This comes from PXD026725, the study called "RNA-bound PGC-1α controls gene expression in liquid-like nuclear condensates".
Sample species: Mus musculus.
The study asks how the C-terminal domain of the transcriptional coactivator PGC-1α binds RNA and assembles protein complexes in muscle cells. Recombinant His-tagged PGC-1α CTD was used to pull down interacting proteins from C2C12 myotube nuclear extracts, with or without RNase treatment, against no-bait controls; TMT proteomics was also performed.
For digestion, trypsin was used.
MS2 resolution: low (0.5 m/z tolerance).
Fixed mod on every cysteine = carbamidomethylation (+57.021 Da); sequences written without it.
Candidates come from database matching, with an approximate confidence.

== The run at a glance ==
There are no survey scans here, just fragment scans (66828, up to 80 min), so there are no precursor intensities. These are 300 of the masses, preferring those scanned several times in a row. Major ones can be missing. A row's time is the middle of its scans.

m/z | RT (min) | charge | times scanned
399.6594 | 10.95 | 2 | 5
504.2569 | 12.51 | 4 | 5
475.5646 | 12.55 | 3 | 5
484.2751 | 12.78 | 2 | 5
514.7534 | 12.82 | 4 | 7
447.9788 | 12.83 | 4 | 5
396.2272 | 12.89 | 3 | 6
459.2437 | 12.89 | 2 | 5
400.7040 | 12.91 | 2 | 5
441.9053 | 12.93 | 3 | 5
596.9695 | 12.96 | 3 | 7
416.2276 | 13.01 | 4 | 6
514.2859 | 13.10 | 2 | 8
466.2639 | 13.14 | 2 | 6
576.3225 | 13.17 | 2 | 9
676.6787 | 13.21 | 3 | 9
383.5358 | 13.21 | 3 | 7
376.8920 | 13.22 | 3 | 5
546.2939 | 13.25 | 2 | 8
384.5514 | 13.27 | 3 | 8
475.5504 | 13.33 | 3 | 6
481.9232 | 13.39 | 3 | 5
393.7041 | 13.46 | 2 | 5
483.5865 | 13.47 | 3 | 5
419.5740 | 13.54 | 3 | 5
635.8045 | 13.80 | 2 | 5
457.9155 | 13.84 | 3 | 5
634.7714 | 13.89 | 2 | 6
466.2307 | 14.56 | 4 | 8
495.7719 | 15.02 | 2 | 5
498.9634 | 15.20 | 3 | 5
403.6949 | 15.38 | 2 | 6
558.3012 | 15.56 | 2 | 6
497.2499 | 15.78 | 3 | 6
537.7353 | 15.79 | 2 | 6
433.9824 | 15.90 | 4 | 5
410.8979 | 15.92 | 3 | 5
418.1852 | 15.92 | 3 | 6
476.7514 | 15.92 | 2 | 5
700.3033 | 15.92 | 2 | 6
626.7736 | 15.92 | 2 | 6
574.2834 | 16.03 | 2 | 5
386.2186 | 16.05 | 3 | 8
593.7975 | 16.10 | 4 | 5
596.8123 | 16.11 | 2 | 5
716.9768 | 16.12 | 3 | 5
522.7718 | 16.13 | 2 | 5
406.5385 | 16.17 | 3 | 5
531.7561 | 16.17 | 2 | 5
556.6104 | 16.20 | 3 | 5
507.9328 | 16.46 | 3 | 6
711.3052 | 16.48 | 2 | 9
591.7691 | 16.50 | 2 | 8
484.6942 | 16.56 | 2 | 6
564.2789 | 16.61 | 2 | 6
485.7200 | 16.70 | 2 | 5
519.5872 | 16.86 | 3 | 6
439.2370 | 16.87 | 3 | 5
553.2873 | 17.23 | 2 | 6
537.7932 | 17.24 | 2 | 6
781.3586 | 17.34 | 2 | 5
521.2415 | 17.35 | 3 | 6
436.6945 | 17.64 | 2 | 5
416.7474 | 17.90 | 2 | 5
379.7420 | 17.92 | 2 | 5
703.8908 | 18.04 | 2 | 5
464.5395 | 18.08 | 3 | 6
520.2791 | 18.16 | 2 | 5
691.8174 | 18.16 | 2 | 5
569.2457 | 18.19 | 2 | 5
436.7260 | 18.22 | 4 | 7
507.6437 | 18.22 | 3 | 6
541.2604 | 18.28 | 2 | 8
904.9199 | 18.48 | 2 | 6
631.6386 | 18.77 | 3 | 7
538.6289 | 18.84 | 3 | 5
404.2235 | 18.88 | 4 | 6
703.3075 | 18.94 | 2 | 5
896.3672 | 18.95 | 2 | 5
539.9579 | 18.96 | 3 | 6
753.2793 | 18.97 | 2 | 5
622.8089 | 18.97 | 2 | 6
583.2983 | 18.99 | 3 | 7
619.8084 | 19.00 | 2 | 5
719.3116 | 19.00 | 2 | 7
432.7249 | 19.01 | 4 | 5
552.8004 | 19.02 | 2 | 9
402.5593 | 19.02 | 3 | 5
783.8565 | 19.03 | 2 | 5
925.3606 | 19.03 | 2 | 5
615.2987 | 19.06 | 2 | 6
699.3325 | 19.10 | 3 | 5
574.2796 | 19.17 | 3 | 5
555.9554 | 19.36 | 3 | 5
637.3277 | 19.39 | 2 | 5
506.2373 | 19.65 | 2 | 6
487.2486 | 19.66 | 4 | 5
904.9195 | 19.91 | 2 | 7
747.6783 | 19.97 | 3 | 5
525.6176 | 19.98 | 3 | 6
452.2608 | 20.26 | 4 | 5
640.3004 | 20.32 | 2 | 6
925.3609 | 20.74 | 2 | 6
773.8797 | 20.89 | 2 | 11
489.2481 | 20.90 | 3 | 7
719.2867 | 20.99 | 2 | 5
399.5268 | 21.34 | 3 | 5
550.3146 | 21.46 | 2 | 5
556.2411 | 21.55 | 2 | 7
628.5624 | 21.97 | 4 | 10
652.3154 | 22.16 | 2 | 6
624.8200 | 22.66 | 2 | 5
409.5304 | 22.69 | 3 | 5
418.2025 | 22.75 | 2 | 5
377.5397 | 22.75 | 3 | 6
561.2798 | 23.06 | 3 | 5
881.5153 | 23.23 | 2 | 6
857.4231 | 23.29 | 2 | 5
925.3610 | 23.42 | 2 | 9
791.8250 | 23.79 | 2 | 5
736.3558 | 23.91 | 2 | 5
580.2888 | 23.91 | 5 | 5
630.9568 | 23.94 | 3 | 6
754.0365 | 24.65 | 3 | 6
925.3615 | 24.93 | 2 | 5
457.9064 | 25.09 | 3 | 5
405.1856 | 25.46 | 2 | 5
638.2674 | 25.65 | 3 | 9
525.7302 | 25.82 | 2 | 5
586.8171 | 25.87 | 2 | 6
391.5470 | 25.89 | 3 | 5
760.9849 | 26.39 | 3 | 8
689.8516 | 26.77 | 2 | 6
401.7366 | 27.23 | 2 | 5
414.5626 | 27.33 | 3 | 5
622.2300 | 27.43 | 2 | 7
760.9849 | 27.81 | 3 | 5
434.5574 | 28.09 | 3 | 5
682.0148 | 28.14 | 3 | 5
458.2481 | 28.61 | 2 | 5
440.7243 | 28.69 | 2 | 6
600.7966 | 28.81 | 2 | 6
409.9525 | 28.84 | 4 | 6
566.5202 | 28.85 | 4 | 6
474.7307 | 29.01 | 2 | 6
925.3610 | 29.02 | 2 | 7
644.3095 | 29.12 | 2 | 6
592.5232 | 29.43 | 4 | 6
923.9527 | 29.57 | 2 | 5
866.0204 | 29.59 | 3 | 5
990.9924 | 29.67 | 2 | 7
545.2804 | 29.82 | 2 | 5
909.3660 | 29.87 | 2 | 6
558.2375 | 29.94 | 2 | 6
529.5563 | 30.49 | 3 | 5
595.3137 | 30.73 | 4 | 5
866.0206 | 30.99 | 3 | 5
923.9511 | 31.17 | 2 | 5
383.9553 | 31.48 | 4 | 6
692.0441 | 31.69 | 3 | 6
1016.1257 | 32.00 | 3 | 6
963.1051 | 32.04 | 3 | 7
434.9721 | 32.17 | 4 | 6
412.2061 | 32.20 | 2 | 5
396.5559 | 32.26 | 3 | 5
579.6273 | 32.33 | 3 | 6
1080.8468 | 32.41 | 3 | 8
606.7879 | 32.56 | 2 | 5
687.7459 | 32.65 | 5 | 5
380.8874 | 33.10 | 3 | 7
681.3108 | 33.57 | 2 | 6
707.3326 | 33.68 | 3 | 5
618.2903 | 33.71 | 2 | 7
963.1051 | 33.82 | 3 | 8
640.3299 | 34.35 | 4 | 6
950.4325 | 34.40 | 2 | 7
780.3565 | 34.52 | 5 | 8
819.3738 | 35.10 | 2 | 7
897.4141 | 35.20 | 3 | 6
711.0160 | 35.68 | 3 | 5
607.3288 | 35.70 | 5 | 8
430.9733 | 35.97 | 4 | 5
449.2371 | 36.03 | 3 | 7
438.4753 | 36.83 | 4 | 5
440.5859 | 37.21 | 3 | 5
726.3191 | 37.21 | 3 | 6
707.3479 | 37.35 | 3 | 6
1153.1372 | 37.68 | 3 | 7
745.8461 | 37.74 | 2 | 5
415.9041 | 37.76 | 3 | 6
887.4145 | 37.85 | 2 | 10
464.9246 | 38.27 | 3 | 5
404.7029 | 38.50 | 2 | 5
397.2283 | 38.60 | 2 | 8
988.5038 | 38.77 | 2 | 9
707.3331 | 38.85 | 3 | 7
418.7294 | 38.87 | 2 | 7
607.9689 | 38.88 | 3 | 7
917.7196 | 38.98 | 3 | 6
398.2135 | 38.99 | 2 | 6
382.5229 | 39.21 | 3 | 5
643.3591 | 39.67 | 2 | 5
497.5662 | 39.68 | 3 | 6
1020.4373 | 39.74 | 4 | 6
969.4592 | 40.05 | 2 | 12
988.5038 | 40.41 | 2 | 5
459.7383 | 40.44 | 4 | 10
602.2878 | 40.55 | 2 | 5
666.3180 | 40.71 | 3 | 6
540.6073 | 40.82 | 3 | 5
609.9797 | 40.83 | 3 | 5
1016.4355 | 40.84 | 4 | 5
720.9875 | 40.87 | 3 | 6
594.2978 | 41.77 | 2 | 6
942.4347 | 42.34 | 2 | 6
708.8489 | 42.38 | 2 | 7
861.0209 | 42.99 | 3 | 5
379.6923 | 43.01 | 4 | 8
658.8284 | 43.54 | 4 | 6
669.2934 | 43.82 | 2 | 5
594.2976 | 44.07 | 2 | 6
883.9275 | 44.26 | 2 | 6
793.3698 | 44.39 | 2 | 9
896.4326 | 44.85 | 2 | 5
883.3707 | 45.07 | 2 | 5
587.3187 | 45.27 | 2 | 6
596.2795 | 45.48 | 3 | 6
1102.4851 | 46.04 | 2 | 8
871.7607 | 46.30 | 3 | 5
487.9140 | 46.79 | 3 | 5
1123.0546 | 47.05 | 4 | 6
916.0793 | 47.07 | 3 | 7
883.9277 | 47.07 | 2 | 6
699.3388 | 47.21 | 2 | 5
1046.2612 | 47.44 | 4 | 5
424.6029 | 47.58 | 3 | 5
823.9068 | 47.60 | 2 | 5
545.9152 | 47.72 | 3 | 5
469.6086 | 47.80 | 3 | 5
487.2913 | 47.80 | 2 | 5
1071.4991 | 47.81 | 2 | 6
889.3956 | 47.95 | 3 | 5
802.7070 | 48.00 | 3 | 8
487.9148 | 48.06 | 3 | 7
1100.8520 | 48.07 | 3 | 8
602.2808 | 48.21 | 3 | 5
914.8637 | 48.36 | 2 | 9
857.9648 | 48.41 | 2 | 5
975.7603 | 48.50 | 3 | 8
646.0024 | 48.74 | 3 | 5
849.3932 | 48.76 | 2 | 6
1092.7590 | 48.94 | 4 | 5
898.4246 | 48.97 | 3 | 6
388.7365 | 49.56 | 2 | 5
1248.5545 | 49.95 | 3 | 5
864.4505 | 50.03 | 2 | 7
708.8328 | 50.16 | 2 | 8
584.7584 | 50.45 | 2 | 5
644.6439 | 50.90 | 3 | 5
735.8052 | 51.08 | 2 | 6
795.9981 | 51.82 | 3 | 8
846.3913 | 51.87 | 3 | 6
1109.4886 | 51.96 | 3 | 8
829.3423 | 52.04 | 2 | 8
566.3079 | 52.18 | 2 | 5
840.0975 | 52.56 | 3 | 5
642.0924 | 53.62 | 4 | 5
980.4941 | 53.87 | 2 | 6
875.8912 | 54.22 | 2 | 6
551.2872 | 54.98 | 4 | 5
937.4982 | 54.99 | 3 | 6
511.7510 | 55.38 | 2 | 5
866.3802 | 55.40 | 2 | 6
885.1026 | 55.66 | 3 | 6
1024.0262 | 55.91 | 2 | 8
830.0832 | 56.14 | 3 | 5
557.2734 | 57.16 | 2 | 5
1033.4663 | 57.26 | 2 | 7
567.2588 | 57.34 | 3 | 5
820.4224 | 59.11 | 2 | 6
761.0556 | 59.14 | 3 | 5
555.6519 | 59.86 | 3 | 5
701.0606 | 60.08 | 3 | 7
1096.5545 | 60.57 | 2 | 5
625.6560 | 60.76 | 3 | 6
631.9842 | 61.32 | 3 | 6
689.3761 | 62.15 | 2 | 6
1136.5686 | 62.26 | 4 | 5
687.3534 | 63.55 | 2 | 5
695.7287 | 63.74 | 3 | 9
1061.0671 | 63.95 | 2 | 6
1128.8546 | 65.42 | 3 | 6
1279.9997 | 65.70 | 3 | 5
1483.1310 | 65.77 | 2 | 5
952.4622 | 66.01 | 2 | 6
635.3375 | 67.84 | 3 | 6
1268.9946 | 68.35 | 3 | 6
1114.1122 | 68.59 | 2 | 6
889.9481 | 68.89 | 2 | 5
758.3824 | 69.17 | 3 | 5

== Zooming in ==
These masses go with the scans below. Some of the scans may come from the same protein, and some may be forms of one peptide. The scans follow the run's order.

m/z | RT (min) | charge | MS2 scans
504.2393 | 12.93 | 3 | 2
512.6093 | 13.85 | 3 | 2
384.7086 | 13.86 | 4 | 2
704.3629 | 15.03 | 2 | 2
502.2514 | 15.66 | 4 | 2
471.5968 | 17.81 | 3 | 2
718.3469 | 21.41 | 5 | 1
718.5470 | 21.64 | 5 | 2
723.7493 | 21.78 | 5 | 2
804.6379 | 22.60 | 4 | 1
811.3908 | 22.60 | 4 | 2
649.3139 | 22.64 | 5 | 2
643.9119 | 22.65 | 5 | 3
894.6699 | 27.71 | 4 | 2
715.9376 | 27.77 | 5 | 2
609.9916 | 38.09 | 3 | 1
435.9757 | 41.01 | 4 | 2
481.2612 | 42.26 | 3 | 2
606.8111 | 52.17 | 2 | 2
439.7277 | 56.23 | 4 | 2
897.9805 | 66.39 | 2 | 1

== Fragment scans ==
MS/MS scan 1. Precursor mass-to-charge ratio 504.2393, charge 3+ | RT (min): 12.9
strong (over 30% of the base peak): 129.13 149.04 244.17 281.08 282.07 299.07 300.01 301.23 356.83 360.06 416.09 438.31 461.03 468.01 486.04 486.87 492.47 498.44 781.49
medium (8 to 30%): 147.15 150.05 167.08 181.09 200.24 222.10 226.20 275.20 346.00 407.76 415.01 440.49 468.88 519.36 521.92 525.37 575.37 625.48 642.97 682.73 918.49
Annotated peaks:
ion	m/z
y1 +K	147.15
y2 +P	244.17
y4 +HG	438.31
y5 +H	575.37
y6++ +H	356.83
y11++	642.97
y1-H2O	129.13
y2-H2O	226.20
b8-H2O	918.49
b11-H2O++	625.48
precursor-H2O+++	498.44
Best hit: EPAKEEDHHHGPK (0.99)
Protein: Interferon-activable protein 204 (Ifi204, P0DOV2)

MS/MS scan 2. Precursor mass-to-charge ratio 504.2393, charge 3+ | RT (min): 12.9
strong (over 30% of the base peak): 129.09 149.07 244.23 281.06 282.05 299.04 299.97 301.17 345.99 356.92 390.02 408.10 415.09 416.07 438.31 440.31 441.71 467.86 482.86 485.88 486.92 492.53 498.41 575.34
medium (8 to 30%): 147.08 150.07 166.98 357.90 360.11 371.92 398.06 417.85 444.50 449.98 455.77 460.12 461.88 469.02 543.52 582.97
The same precursor as scan 1 and at about the same time. Shared peaks include that scan's y1, y2, y4, y5 and y6++.
Annotated peaks:
ion	m/z
y1 +K	147.08
y2 +P	244.23
y4 +HG	438.31
y5 +H	575.34
y6++ +H	356.92
y9++ +EED	543.52
precursor-H2O+++	498.41
Best hit: EPAKEEDHHHGPK (0.99)
Protein: Interferon-activable protein 204 (Ifi204, P0DOV2)

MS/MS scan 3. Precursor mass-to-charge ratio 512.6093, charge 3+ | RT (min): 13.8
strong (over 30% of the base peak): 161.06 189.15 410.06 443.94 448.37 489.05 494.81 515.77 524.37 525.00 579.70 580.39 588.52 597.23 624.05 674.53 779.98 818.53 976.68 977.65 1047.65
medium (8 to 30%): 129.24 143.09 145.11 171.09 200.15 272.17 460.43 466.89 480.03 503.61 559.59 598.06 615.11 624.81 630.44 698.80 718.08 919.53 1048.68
Annotated peaks:
ion	m/z
y4	559.59
y5 +A	630.44
y7 +ST	818.53
y7++	410.06
y8 +T	919.53
y8++	460.43
y9 +G	976.68
y9++	489.05
y10 +A	1047.65
y10++	524.37
y11++ +Q	588.52
y12++ +A	624.05
y13++ +T	674.53
y14++ +S	718.08
b2 +TS	189.15
y1-H2O	129.24
y12-H2O++	615.11
b2-H2O	171.09
b3-H2O	272.17
a2	161.06
y9 13C	977.65
y10 13C	1048.68
Best hit: TSTAQAGTSTAQKRK (0.99)
Protein: Interferon-activable protein 204 (Ifi204, P0DOV2) (or a close relative)

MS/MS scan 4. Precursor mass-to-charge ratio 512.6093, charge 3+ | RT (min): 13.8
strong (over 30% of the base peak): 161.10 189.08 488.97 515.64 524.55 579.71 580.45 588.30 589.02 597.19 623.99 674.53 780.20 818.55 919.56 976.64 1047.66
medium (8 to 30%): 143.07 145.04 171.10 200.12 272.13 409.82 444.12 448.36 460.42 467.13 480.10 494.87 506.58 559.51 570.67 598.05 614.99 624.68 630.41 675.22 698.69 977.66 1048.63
The same precursor as scan 3 and at about the same time. The peaks in common include that scan's y8++, y9, y9++, y10, y10++, y11++, y12++ and y13++.
Annotated peaks:
ion	m/z
y4	559.51
y5 +A	630.41
y7 +ST	818.55
y7++	409.82
y8 +T	919.56
y8++	460.42
y9 +G	976.64
y9++	488.97
y10 +A	1047.66
y10++	524.55
y11++ +Q	588.30
y12++ +A	623.99
y13++ +T	674.53
b2 +TS	189.08
y12-H2O++	614.99
b2-H2O	171.10
b3-H2O	272.13
a2	161.10
y9 13C	977.66
y10 13C	1048.63
Best hit: TSTAQAGTSTAQKRK (0.99)
Protein: Interferon-activable protein 204 (Ifi204, P0DOV2) (or a close relative)

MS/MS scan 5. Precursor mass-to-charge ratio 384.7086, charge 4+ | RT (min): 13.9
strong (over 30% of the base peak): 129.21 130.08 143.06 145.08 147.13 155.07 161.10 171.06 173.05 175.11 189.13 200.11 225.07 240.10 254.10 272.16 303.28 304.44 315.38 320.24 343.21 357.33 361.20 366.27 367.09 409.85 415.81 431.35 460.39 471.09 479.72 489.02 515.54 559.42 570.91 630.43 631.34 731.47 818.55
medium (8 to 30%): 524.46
Same neutral mass as scan 3, in a different charge state and at about the same time. Recurring here: scan 3's b2, y4, y5, y7, y7++, y8++, y9++ and y10++.
Annotated peaks:
ion	m/z
y1 +K	147.13
y2 +R	303.28
y3 +K	431.35
y4 +Q	559.42
y5 +A	630.43
y6 +T	731.47
y7 +S	818.55
y7++	409.85
y8++ +T	460.39
y9++ +G	489.02
y10++ +A	524.46
b2 +TS	189.13
b4 +TA	361.20
a2	161.10
y5 13C	631.34
Best hit: TSTAQAGTSTAQKRK (0.99)
Protein: Interferon-activable protein 204 (Ifi204, P0DOV2) (or a close relative)

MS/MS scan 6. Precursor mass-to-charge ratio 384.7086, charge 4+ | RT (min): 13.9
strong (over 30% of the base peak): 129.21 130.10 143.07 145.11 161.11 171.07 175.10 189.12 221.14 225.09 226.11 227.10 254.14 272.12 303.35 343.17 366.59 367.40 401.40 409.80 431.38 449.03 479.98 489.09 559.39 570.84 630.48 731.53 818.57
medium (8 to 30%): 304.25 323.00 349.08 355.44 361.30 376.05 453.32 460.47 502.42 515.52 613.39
Same precursor as scan 5 and at about the same time. Recurring here: scan 5's y3, y4, y5, y6, y7, y7++, y8++ and y9++.
Annotated peaks:
ion	m/z
y2 +RK	303.35
y3 +K	431.38
y4 +Q	559.39
y5 +A	630.48
y6 +T	731.53
y7 +S	818.57
y7++	409.80
y8++ +T	460.47
y9++ +G	489.09
b2 +TS	189.12
b4 +TA	361.30
y1-H2O	129.21
y5-NH3	613.39
y10-H2O++	515.52
a2	161.11
Best hit: TSTAQAGTSTAQKRK (0.99)
Protein: Interferon-activable protein 204 (Ifi204, P0DOV2) (or a close relative)

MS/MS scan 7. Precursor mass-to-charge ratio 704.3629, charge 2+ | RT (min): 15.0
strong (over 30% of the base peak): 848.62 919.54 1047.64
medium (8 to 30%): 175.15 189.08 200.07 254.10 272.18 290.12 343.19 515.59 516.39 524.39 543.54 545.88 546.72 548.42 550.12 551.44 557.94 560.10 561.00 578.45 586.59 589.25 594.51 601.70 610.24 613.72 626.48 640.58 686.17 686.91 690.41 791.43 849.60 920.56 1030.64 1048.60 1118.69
Relative to scan 5, this peptide measures about 128.09 Da lighter. The peaks in common include that scan's b2. Shifted by that mass: scan 5's y2 to 175.15 (y1 here), y7 to 690.41 (y6 here).
Annotated peaks:
ion	m/z
y1 +R	175.15
y6	690.41
y7 +T	791.43
y8 +G	848.62
y9 +A	919.54
y10 +Q	1047.64
y10++	524.39
y11 +A	1118.69
b2 +TS	189.08
b3 +T	290.12
b3-H2O	272.18
b4-H2O	343.19
y11++ or b6	560.10
y8 13C	849.60
y9 13C	920.56
y10 13C	1048.60
Best hit: TSTAQAGTSTAQKR (0.99)
Protein: Interferon-activable protein 204 (Ifi204, P0DOV2) (or a close relative)

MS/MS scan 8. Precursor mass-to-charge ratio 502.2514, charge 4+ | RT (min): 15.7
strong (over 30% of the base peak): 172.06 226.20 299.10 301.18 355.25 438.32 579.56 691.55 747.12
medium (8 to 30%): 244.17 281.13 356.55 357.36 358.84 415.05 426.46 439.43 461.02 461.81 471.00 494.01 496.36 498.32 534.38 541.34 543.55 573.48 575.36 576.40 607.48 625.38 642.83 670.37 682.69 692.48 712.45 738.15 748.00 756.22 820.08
Compared with scan 1, the neutral mass is about 495.28 Da heavier. The peaks in common include that scan's y2, y4, y5 and y11++.
Annotated peaks:
ion	m/z
y2 +PK	244.17
y3 +G	301.18
y4 +H	438.32
y5 +H	575.36
y6 +H	712.45
y9++ +EED	543.55
y10++ +K	607.48
y11++ +A	642.83
y12++ +P	691.55
y13++ +E	756.22
y14++ +K	820.08
y15+++ +P	579.56
b2 +GN	172.06
b5 +VPK	496.36
b6 +E	625.38
y2-H2O	226.20
y9-H2O++	534.38
Best hit: GNVPKEPAKEEDHHHGPK (0.99)
Protein: Interferon-activable protein 204 (Ifi204, P0DOV2)

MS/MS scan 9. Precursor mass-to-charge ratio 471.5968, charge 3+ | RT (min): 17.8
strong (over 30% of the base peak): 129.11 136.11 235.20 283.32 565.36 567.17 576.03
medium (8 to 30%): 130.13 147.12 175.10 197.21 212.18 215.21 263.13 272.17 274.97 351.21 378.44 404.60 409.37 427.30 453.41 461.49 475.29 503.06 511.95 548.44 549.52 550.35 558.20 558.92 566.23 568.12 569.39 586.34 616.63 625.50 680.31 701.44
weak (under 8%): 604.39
Annotated peaks:
ion	m/z
y1 +R	175.10
y2 +P	272.17
y4 +HR	565.36
y4++	283.32
y5 +D	680.31
y6++ +K	404.60
y7++ +L	461.49
y8++ +T	511.95
y9++ +Q	576.03
y10++ +V	625.50
b2 +YV	263.13
b4-NH3	475.29
a2	235.20
imm. Y	136.11
y4 13C	566.23
Best hit: YVQTLKDHRPR (0.99)
Protein: Chitinase domain-containing protein 1 (Chid1, Q922Q9)

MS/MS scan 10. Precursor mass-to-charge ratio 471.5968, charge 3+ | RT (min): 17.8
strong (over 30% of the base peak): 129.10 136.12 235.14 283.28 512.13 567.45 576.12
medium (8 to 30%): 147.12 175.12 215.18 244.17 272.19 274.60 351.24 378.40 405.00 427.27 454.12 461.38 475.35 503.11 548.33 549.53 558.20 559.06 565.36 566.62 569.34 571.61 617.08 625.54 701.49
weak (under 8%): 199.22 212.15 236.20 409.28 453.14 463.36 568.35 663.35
The same precursor as scan 9 and at about the same time. Recurring here: scan 9's y2, y4, y4++, y6++, y7++, y8++, y9++ and y10++.
Annotated peaks:
ion	m/z
y1 +R	175.12
y2 +P	272.19
y4 +HR	565.36
y4++	283.28
y6++ +KD	405.00
y7++ +L	461.38
y8++ +T	512.13
y9++ +Q	576.12
y10++ +V	625.54
b9++	571.61
y4-NH3	548.33
y5-NH3	663.35
a2	235.14
imm. Y	136.12
Best hit: YVQTLKDHRPR (0.99)
Protein: Chitinase domain-containing protein 1 (Chid1, Q922Q9)

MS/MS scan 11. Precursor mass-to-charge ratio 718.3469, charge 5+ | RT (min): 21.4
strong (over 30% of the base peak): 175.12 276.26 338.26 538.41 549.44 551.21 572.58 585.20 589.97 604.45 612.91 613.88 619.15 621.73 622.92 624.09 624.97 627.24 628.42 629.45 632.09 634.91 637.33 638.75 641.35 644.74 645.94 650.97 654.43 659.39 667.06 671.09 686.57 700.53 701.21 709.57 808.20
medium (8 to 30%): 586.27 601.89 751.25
Annotated peaks:
ion	m/z
y1 +R	175.12
y2 +T	276.26
y15++	751.25
y17++ +GG	808.20
y21+++ or b13++	701.21
Best hit: SEGHEEKPLPPAQSQTQEGGPAAGKASGADQRDTR (0.90)
Protein: Microtubule-associated protein 6 (Map6, Q7TSJ2)

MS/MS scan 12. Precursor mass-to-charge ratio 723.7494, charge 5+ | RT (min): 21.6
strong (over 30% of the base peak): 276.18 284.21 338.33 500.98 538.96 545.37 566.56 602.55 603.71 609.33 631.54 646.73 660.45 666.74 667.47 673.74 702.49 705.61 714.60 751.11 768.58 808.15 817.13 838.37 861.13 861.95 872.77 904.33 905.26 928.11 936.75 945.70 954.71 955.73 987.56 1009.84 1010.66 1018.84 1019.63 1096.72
Annotated peaks:
ion	m/z
y2 +TR	276.18
y17++	808.15
b10++	566.56
b13++ +PAQ	714.60
y10++ or y17+++	538.96
y18++ or b16++	872.77
y19++ or b17++	936.75
Best hit: NEGHEEKPLPPAQSQTQEGGPAAGKASGADQRDTR (0.90)
Protein: Microtubule-associated protein 6 (Map6, Q7TSJ2)

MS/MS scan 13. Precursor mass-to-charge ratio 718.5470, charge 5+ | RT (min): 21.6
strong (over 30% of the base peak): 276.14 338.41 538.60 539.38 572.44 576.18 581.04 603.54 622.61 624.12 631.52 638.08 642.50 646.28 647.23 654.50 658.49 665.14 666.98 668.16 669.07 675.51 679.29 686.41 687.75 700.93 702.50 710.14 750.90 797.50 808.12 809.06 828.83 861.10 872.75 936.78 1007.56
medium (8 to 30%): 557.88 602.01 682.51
Annotated peaks:
ion	m/z
y2 +TR	276.14
y5 +QRD	675.51
y17++	808.12
y18++ +E	872.75
y19++ +Q	936.78
y25+++	828.83
b7	797.50
b9 +PL	1007.56
b13++ or y21+++	700.93
Best hit: SEGHEEKPLPPAQSQTQEGGPAAGKASGADQRDTR as its M+1 isotope (0.95)
Protein: Microtubule-associated protein 6 (Map6, Q7TSJ2)

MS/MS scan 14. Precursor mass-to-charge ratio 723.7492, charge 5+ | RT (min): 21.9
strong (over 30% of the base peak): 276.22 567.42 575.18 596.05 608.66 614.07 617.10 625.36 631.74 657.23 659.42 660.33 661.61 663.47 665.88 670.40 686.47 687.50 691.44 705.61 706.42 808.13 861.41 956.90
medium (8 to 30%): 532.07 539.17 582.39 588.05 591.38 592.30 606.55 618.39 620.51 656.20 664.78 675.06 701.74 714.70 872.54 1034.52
Same precursor as scan 12 and at about the same time. Shared peaks include that scan's b13++, y2 and y17++.
Annotated peaks:
ion	m/z
y2 +TR	276.22
y7	861.41
y17++	808.13
y18+++ +E	582.39
b5	567.42
b9	1034.52
b13++	714.70
y18++ or b16++	872.54
Best hit: NEGHEEKPLPPAQSQTQEGGPAAGKASGADQRDTR (0.90)
Protein: Microtubule-associated protein 6 (Map6, Q7TSJ2)

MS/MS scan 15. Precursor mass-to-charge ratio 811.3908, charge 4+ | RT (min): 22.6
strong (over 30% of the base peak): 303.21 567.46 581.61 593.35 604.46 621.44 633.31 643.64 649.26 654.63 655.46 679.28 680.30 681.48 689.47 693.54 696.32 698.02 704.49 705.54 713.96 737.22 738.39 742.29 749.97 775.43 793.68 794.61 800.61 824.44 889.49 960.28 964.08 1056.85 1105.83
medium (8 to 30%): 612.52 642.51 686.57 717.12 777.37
Annotated peaks:
ion	m/z
y2 +QR	303.21
y6	633.31
y7 +A	704.49
y9 +GK	889.49
y15++	686.57
y22++	1056.85
y23+++ +P	737.22
b6	696.32
b7 +K	824.44
Best hit: NEGHEEKPLPPAQSQTQEGGPAAGKASGADQR (0.99)
Protein: Microtubule-associated protein 6 (Map6, Q7TSJ2)

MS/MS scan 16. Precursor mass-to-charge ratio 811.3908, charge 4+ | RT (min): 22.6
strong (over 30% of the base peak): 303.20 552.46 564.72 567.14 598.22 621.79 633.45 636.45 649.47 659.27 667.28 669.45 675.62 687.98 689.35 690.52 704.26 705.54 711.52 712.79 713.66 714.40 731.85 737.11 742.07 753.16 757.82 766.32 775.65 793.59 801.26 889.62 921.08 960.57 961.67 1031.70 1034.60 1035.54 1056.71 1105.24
The same precursor as scan 15 and at about the same time. The peaks in common include scan 15's y2, y6, y7, y9 and y22++.
Annotated peaks:
ion	m/z
y2 +QR	303.20
y6	633.45
y7 +A	704.26
y9 +GK	889.62
y10 +A	960.57
y11 +A	1031.70
y17++	801.26
y22++	1056.71
y23++ +P	1105.24
b9	1034.60
b13++	714.40
b9 13C	1035.54
Best hit: NEGHEEKPLPPAQSQTQEGGPAAGKASGADQR (0.90)
Protein: Microtubule-associated protein 6 (Map6, Q7TSJ2)

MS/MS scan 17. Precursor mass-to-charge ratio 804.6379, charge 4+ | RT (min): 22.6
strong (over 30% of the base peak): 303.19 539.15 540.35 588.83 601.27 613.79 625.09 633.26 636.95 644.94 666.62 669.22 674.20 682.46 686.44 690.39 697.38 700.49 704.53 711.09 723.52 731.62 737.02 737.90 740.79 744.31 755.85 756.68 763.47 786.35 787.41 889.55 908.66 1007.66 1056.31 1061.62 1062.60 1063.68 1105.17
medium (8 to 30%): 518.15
Annotated peaks:
ion	m/z
y2 +QR	303.19
y6	633.26
y7 +A	704.53
y9 +GK	889.55
y19++	908.66
y23++	1105.17
b6	669.22
b9 +KPL	1007.66
b12++ +PPA	636.95
Best hit: SEGHEEKPLPPAQSQTQEGGPAAGKASGADQR (0.90)
Protein: Microtubule-associated protein 6 (Map6, Q7TSJ2)

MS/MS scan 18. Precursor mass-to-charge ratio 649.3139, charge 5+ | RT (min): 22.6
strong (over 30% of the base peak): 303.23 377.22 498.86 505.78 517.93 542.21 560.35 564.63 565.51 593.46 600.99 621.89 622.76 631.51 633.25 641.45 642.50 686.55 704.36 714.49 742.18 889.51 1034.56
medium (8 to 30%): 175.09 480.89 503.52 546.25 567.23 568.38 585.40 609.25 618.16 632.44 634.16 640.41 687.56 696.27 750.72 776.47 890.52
The same neutral mass as scan 15, in a different charge state and at about the same time. Recurring here: scan 15's b6, y2, y6, y7, y9 and y15++.
Annotated peaks:
ion	m/z
y1 +R	175.09
y2 +Q	303.23
y5 +GAD	546.25
y6 +S	633.25
y7 +A	704.36
y9 +GK	889.51
y10++ +A	480.89
y13++ +GPA	593.46
y14++ +G	621.89
y15++ +E	686.55
y16++ +Q	750.72
b5	567.23
b6 +E	696.27
b9 +KPL	1034.56
b9++	517.93
b13++	714.49
y9 13C	890.52
Best hit: NEGHEEKPLPPAQSQTQEGGPAAGKASGADQR (0.99)
Protein: Microtubule-associated protein 6 (Map6, Q7TSJ2)

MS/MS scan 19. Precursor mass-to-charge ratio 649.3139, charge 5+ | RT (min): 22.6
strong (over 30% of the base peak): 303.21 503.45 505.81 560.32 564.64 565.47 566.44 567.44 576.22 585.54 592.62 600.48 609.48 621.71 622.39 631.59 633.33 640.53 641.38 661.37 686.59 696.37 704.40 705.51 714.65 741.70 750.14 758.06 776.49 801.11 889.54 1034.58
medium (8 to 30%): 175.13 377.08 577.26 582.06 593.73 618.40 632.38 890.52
Same precursor as scan 18 and at about the same time. The peaks in common include scan 18's b6, b9, b13++, y1, y2, y6, y7 and y9.
Annotated peaks:
ion	m/z
y1 +R	175.13
y2 +Q	303.21
y6	633.33
y7 +A	704.40
y9 +GK	889.54
y17++	801.11
b5	567.44
b6 +E	696.37
b9 +KPL	1034.58
b13++	714.65
b14++ +S	758.06
b16+++ +QT	582.06
y7 13C	705.51
y9 13C	890.52
Best hit: NEGHEEKPLPPAQSQTQEGGPAAGKASGADQR (0.99)
Protein: Microtubule-associated protein 6 (Map6, Q7TSJ2)

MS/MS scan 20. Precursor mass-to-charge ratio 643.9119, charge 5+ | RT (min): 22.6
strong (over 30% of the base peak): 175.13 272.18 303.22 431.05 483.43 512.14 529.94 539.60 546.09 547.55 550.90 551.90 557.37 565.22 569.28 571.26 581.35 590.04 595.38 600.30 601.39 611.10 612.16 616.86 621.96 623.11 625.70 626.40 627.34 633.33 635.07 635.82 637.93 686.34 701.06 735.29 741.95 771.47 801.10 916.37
Annotated peaks:
ion	m/z
y1 +R	175.13
y2 +Q	303.22
y5 +GAD	546.09
y6 +S	633.33
y17++	801.10
b11++	601.39
b13++ +AQ	701.06
Best hit: SEGHEEKPLPPAQSQTQEGGPAAGKASGADQR (0.90)
Protein: Microtubule-associated protein 6 (Map6, Q7TSJ2)

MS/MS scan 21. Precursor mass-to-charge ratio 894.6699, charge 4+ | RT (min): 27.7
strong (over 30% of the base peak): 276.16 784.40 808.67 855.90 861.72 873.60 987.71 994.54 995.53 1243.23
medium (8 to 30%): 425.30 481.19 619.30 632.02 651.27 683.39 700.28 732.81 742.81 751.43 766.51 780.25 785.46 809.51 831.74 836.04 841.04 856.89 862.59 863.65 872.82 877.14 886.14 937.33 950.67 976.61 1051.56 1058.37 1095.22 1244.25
Annotated peaks:
ion	m/z
y2 +TR	276.16
y12++	632.02
y15++ +PAA	751.43
y16++ +G	780.25
y17++ +G	808.67
y18++ +E	872.82
y19++ +Q	937.33
y20++ +T	987.71
y22++ +SQ	1095.22
y25++ +PAQ	1243.23
y26+++ +P	861.72
b4	425.30
b6 +EE	683.39
b7 +T	784.40
b9 +PL	994.54
b9-H2O	976.61
y21++ or y31+++	1051.56
b7 13C	785.46
b9 13C	995.53
Best hit: TEGHEETPLPPAQSQTQEGGPAAGKASGADERDTR (0.99)
Protein: Microtubule-associated protein 6 (Map6, Q7TSJ2)

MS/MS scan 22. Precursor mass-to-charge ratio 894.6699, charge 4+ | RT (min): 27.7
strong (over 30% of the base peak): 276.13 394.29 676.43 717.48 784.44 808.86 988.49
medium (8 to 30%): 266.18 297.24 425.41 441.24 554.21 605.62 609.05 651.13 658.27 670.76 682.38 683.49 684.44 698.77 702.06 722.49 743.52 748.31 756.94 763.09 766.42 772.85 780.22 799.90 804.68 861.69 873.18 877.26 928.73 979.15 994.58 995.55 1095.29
Same precursor as scan 21 and at about the same time. Recurring here: scan 21's b7, b9, y2, y16++, y17++, y18++, y22++ and y26+++.
Annotated peaks:
ion	m/z
y2 +TR	276.13
y5 +ERD	676.43
y16++	780.22
y17++ +G	808.86
y18++ +E	873.18
y22++	1095.29
y26+++	861.69
b4	425.41
b5 +E	554.21
b6 +E	683.49
b7 +T	784.44
b8++ +P	441.24
b9 +L	994.58
b7-H2O	766.42
Best hit: TEGHEETPLPPAQSQTQEGGPAAGKASGADERDTR (0.90)
Protein: Microtubule-associated protein 6 (Map6, Q7TSJ2)

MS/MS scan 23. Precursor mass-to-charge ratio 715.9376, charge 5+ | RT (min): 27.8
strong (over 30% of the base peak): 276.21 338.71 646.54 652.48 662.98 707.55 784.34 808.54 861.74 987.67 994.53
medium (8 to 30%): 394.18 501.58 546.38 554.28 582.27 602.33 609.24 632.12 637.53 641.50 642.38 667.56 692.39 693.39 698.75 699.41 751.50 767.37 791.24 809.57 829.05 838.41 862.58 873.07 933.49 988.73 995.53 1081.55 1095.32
Same neutral mass as scan 21, at another charge and at about the same time. The peaks in common include scan 21's y2, y12++, y15++, y17++, y18++, y20++, y22++ and y26+++.
Annotated peaks:
ion	m/z
y2 +TR	276.21
y5++ +ERD	338.71
y12++	632.12
y13++ +A	667.56
y15++ +PA	751.50
y17++ +GG	808.54
y18++ +E	873.07
y20++ +TQ	987.67
y22++ +SQ	1095.32
y26+++	861.74
b5	554.28
b7 +ET	784.34
b9 +PL	994.53
b10++ +P	546.38
b9 13C	995.53
Best hit: TEGHEETPLPPAQSQTQEGGPAAGKASGADERDTR (0.90)
Protein: Microtubule-associated protein 6 (Map6, Q7TSJ2)

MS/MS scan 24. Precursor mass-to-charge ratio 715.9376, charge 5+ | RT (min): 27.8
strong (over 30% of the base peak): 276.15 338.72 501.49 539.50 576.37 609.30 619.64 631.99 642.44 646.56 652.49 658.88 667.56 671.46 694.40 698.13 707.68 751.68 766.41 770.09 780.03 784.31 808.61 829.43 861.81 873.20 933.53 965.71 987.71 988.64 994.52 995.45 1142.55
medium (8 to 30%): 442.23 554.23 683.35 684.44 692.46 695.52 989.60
Same precursor as scan 23 and at about the same time. Shared peaks include that scan's b7, b9, y2, y12++, y13++, y17++, y18++ and y20++.
Annotated peaks:
ion	m/z
y2 +TR	276.15
y12++	631.99
y13++ +A	667.56
y16++ +GPA	780.03
y17++ +G	808.61
y18++ +E	873.20
y20++ +TQ	987.71
y20+++	658.88
y25+++	829.43
b5	554.23
b6 +E	683.35
b7 +T	784.31
b9 +PL	994.52
b13++	694.40
y17+++ or y10++	539.50
b9 13C	995.45
Best hit: TEGHEETPLPPAQSQTQEGGPAAGKASGADERDTR (0.90)
Protein: Microtubule-associated protein 6 (Map6, Q7TSJ2)

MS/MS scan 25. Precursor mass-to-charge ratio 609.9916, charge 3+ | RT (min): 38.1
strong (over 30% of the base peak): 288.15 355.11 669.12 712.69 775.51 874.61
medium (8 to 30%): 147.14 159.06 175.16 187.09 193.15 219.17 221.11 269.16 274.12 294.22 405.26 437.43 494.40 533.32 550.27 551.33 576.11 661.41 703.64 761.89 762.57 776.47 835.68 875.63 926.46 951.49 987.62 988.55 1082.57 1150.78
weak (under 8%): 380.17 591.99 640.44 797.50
Annotated peaks:
ion	m/z
y1 +R	175.16
y4 +KTE	533.32
y5 +K	661.41
y6 +N	775.51
y7 +V	874.61
y8 +L	987.62
y8++	494.40
y9 +Y	1150.78
y9++	576.11
y10++ +E	640.44
y11++ +G	669.12
y13++ +VS	761.89
y14++ +F	835.68
b2 +GT	159.06
b3-H2O	288.15
y3 or b4	405.26
b13-H2O++ or y12-H2O++	703.64
y12++ or b13++	712.69
y6 13C	776.47
y7 13C	875.63
y8 13C	988.55
Best hit: GTFVSGEYLVNKKTER (0.99)
Protein: Interferon-activable protein 204 (Ifi204, P0DOV2)

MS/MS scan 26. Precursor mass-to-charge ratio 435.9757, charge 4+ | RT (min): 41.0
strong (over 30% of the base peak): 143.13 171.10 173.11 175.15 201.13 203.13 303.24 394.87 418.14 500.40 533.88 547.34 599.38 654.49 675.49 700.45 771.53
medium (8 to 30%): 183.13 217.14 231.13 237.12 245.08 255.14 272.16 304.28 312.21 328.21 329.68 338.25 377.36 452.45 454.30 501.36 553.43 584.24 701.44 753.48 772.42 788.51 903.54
Annotated peaks:
ion	m/z
y1 +R	175.15
y2 +K	303.24
y3 +D	418.14
y4 +E	547.34
y5 +K	675.49
y6 +L	788.51
y6++	394.87
y7 +D	903.54
y7++	452.45
y9++ +TY	584.24
b2 +VT	201.13
b2-H2O	183.13
b3-H2O	312.21
a2	173.11
y5++ or b6++	338.25
y8++ or b9++	533.88
Best hit: VTEPFTYDLKEDKR (0.99)
Protein: Interferon-activable protein 204 (Ifi204, P0DOV2)

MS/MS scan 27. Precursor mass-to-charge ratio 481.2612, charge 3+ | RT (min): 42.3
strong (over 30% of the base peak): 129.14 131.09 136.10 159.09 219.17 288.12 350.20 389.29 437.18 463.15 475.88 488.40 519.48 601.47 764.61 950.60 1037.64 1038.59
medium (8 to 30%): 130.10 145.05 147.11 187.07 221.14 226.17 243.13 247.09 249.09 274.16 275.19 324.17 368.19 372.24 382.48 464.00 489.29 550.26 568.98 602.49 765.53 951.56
Relative to scan 25, the neutral mass is about 386.19 Da lighter. The peaks in common include that scan's b2. Moved by the same mass: scan 25's y4 to 147.11 (y1 here), y6 to 389.29 (y3 here), y7 to 488.40 (y4 here), y8 to 601.47 (y5 here), y9 to 764.61 (y6 here).
Annotated peaks:
ion	m/z
y1 +K	147.11
y3 +NK	389.29
y4 +V	488.40
y5 +L	601.47
y6 +Y	764.61
y8 +GE	950.60
y8++	475.88
y9 +S	1037.64
y9++	519.48
y10++ +V	568.98
b2 +GT	159.09
y1-H2O	129.14
y3-NH3	372.24
a2	131.09
imm. Y	136.10
y4 13C	489.29
y5 13C	602.49
y6 13C	765.53
y8 13C	951.56
y9 13C	1038.59
Best hit: GTFVSGEYLVNKK (0.99)
Protein: Interferon-activable protein 204 (Ifi204, P0DOV2)

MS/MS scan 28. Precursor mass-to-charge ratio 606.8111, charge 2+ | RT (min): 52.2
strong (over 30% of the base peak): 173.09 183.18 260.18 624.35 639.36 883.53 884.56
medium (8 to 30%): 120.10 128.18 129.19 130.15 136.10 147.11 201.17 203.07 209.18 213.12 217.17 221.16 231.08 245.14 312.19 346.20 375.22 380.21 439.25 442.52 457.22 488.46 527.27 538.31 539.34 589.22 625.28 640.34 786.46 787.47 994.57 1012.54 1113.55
Relative to scan 26, the neutral mass is about 528.27 Da lighter. The peaks in common include that scan's b2. Shifted by that mass: scan 26's y5 to 147.11 (y1 here), y6 to 260.18 (y2 here), y7 to 375.22 (y3 here).
Annotated peaks:
ion	m/z
y1 +K	147.11
y2 +L	260.18
y3 +D	375.22
y4 +Y	538.31
y5 +T	639.36
y6 +F	786.46
y7 +P	883.53
y7++	442.52
y8 +E	1012.54
y9 +T	1113.55
b2 +VT	201.17
y1-H2O	129.19
y8-H2O	994.57
b2-H2O	183.18
b3-H2O	312.19
a2	173.09
imm. F	120.10
imm. Y	136.10
y4 13C	539.34
y5 13C	640.34
y6 13C	787.47
y7 13C	884.56
Best hit: VTEPFTYDLK (0.99)
Protein: Interferon-activable protein 204 (Ifi204, P0DOV2)

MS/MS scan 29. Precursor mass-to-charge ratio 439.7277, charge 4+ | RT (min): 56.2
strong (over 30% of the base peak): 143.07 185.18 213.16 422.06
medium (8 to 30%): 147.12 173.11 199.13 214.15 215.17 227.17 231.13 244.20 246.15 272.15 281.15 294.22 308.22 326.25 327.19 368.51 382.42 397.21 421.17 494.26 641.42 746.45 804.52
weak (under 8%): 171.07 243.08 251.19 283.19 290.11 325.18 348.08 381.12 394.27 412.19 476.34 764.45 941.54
Annotated peaks:
ion	m/z
y1 +K	147.12
y2 +F	294.22
y4 +SL	494.26
y5 +F	641.42
y6 +Y	804.52
y7 +H	941.54
b2 +GL	171.07
y4-H2O	476.34
b3-NH3	283.19
a2	143.07
a3	272.15
Best hit: GLECINKHYFSLFK (0.99)
Protein: Interferon-activable protein 204 (Ifi204, P0DOV2) (or a close relative)

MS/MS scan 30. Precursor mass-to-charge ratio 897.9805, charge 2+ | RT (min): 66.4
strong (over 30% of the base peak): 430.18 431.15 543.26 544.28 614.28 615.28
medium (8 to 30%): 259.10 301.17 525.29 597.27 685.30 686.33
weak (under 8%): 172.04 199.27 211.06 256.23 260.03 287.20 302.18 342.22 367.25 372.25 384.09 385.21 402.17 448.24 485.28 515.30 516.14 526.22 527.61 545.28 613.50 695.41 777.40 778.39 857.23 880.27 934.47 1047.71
Annotated peaks: no ion series assigned
Best hit: no confident match

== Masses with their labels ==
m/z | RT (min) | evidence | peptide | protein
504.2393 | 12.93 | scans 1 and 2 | EPAKEEDHHHGPK | Ifi204
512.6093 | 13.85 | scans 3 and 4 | TSTAQAGTSTAQKRK | Ifi204 (or a close relative)
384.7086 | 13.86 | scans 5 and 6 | TSTAQAGTSTAQKRK | Ifi204 (or a close relative)
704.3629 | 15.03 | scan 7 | TSTAQAGTSTAQKR | Ifi204 (or a close relative)
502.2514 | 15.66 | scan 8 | GNVPKEPAKEEDHHHGPK | Ifi204
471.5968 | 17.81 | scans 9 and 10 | YVQTLKDHRPR | Chid1
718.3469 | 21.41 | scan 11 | SEGHEEKPLPPAQSQTQEGGPAAGKASGADQRDTR | Map6
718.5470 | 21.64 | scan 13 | SEGHEEKPLPPAQSQTQEGGPAAGKASGADQRDTR as its M+1 isotope | Map6
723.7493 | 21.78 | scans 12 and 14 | NEGHEEKPLPPAQSQTQEGGPAAGKASGADQRDTR | Map6
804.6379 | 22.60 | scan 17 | SEGHEEKPLPPAQSQTQEGGPAAGKASGADQR | Map6
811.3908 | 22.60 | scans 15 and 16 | NEGHEEKPLPPAQSQTQEGGPAAGKASGADQR | Map6
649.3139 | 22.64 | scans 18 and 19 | NEGHEEKPLPPAQSQTQEGGPAAGKASGADQR | Map6
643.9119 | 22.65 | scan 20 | SEGHEEKPLPPAQSQTQEGGPAAGKASGADQR | Map6
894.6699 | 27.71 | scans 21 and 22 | TEGHEETPLPPAQSQTQEGGPAAGKASGADERDTR | Map6
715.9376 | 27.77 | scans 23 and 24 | TEGHEETPLPPAQSQTQEGGPAAGKASGADERDTR | Map6
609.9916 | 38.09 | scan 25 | GTFVSGEYLVNKKTER | Ifi204
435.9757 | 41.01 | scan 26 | VTEPFTYDLKEDKR | Ifi204
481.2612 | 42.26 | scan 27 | GTFVSGEYLVNKK | Ifi204
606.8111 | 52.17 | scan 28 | VTEPFTYDLK | Ifi204
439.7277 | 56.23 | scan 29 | GLECINKHYFSLFK | Ifi204 (or a close relative)
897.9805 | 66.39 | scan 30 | unknown | -

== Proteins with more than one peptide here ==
- Scans 1, 2, 3, 4, 5, 6, 7, 8, 25, 26, 27, 28 and 29: 9 peptides of Interferon-activable protein 204 (Ifi204, P0DOV2). These scans cover residues 13-26, 143-157, 416-433, 440-453 and 539-554 of its 619 residues. 3 of the peptides could also come from a close relative.
- Scans 11, 12, 13, 14, 15, 16, 17, 18, 19, 20, 21, 22, 23 and 24: 5 peptides of Microtubule-associated protein 6 (Map6, Q7TSJ2). These scans cover residues 248-282, 294-328 and 340-374 of its 906 residues.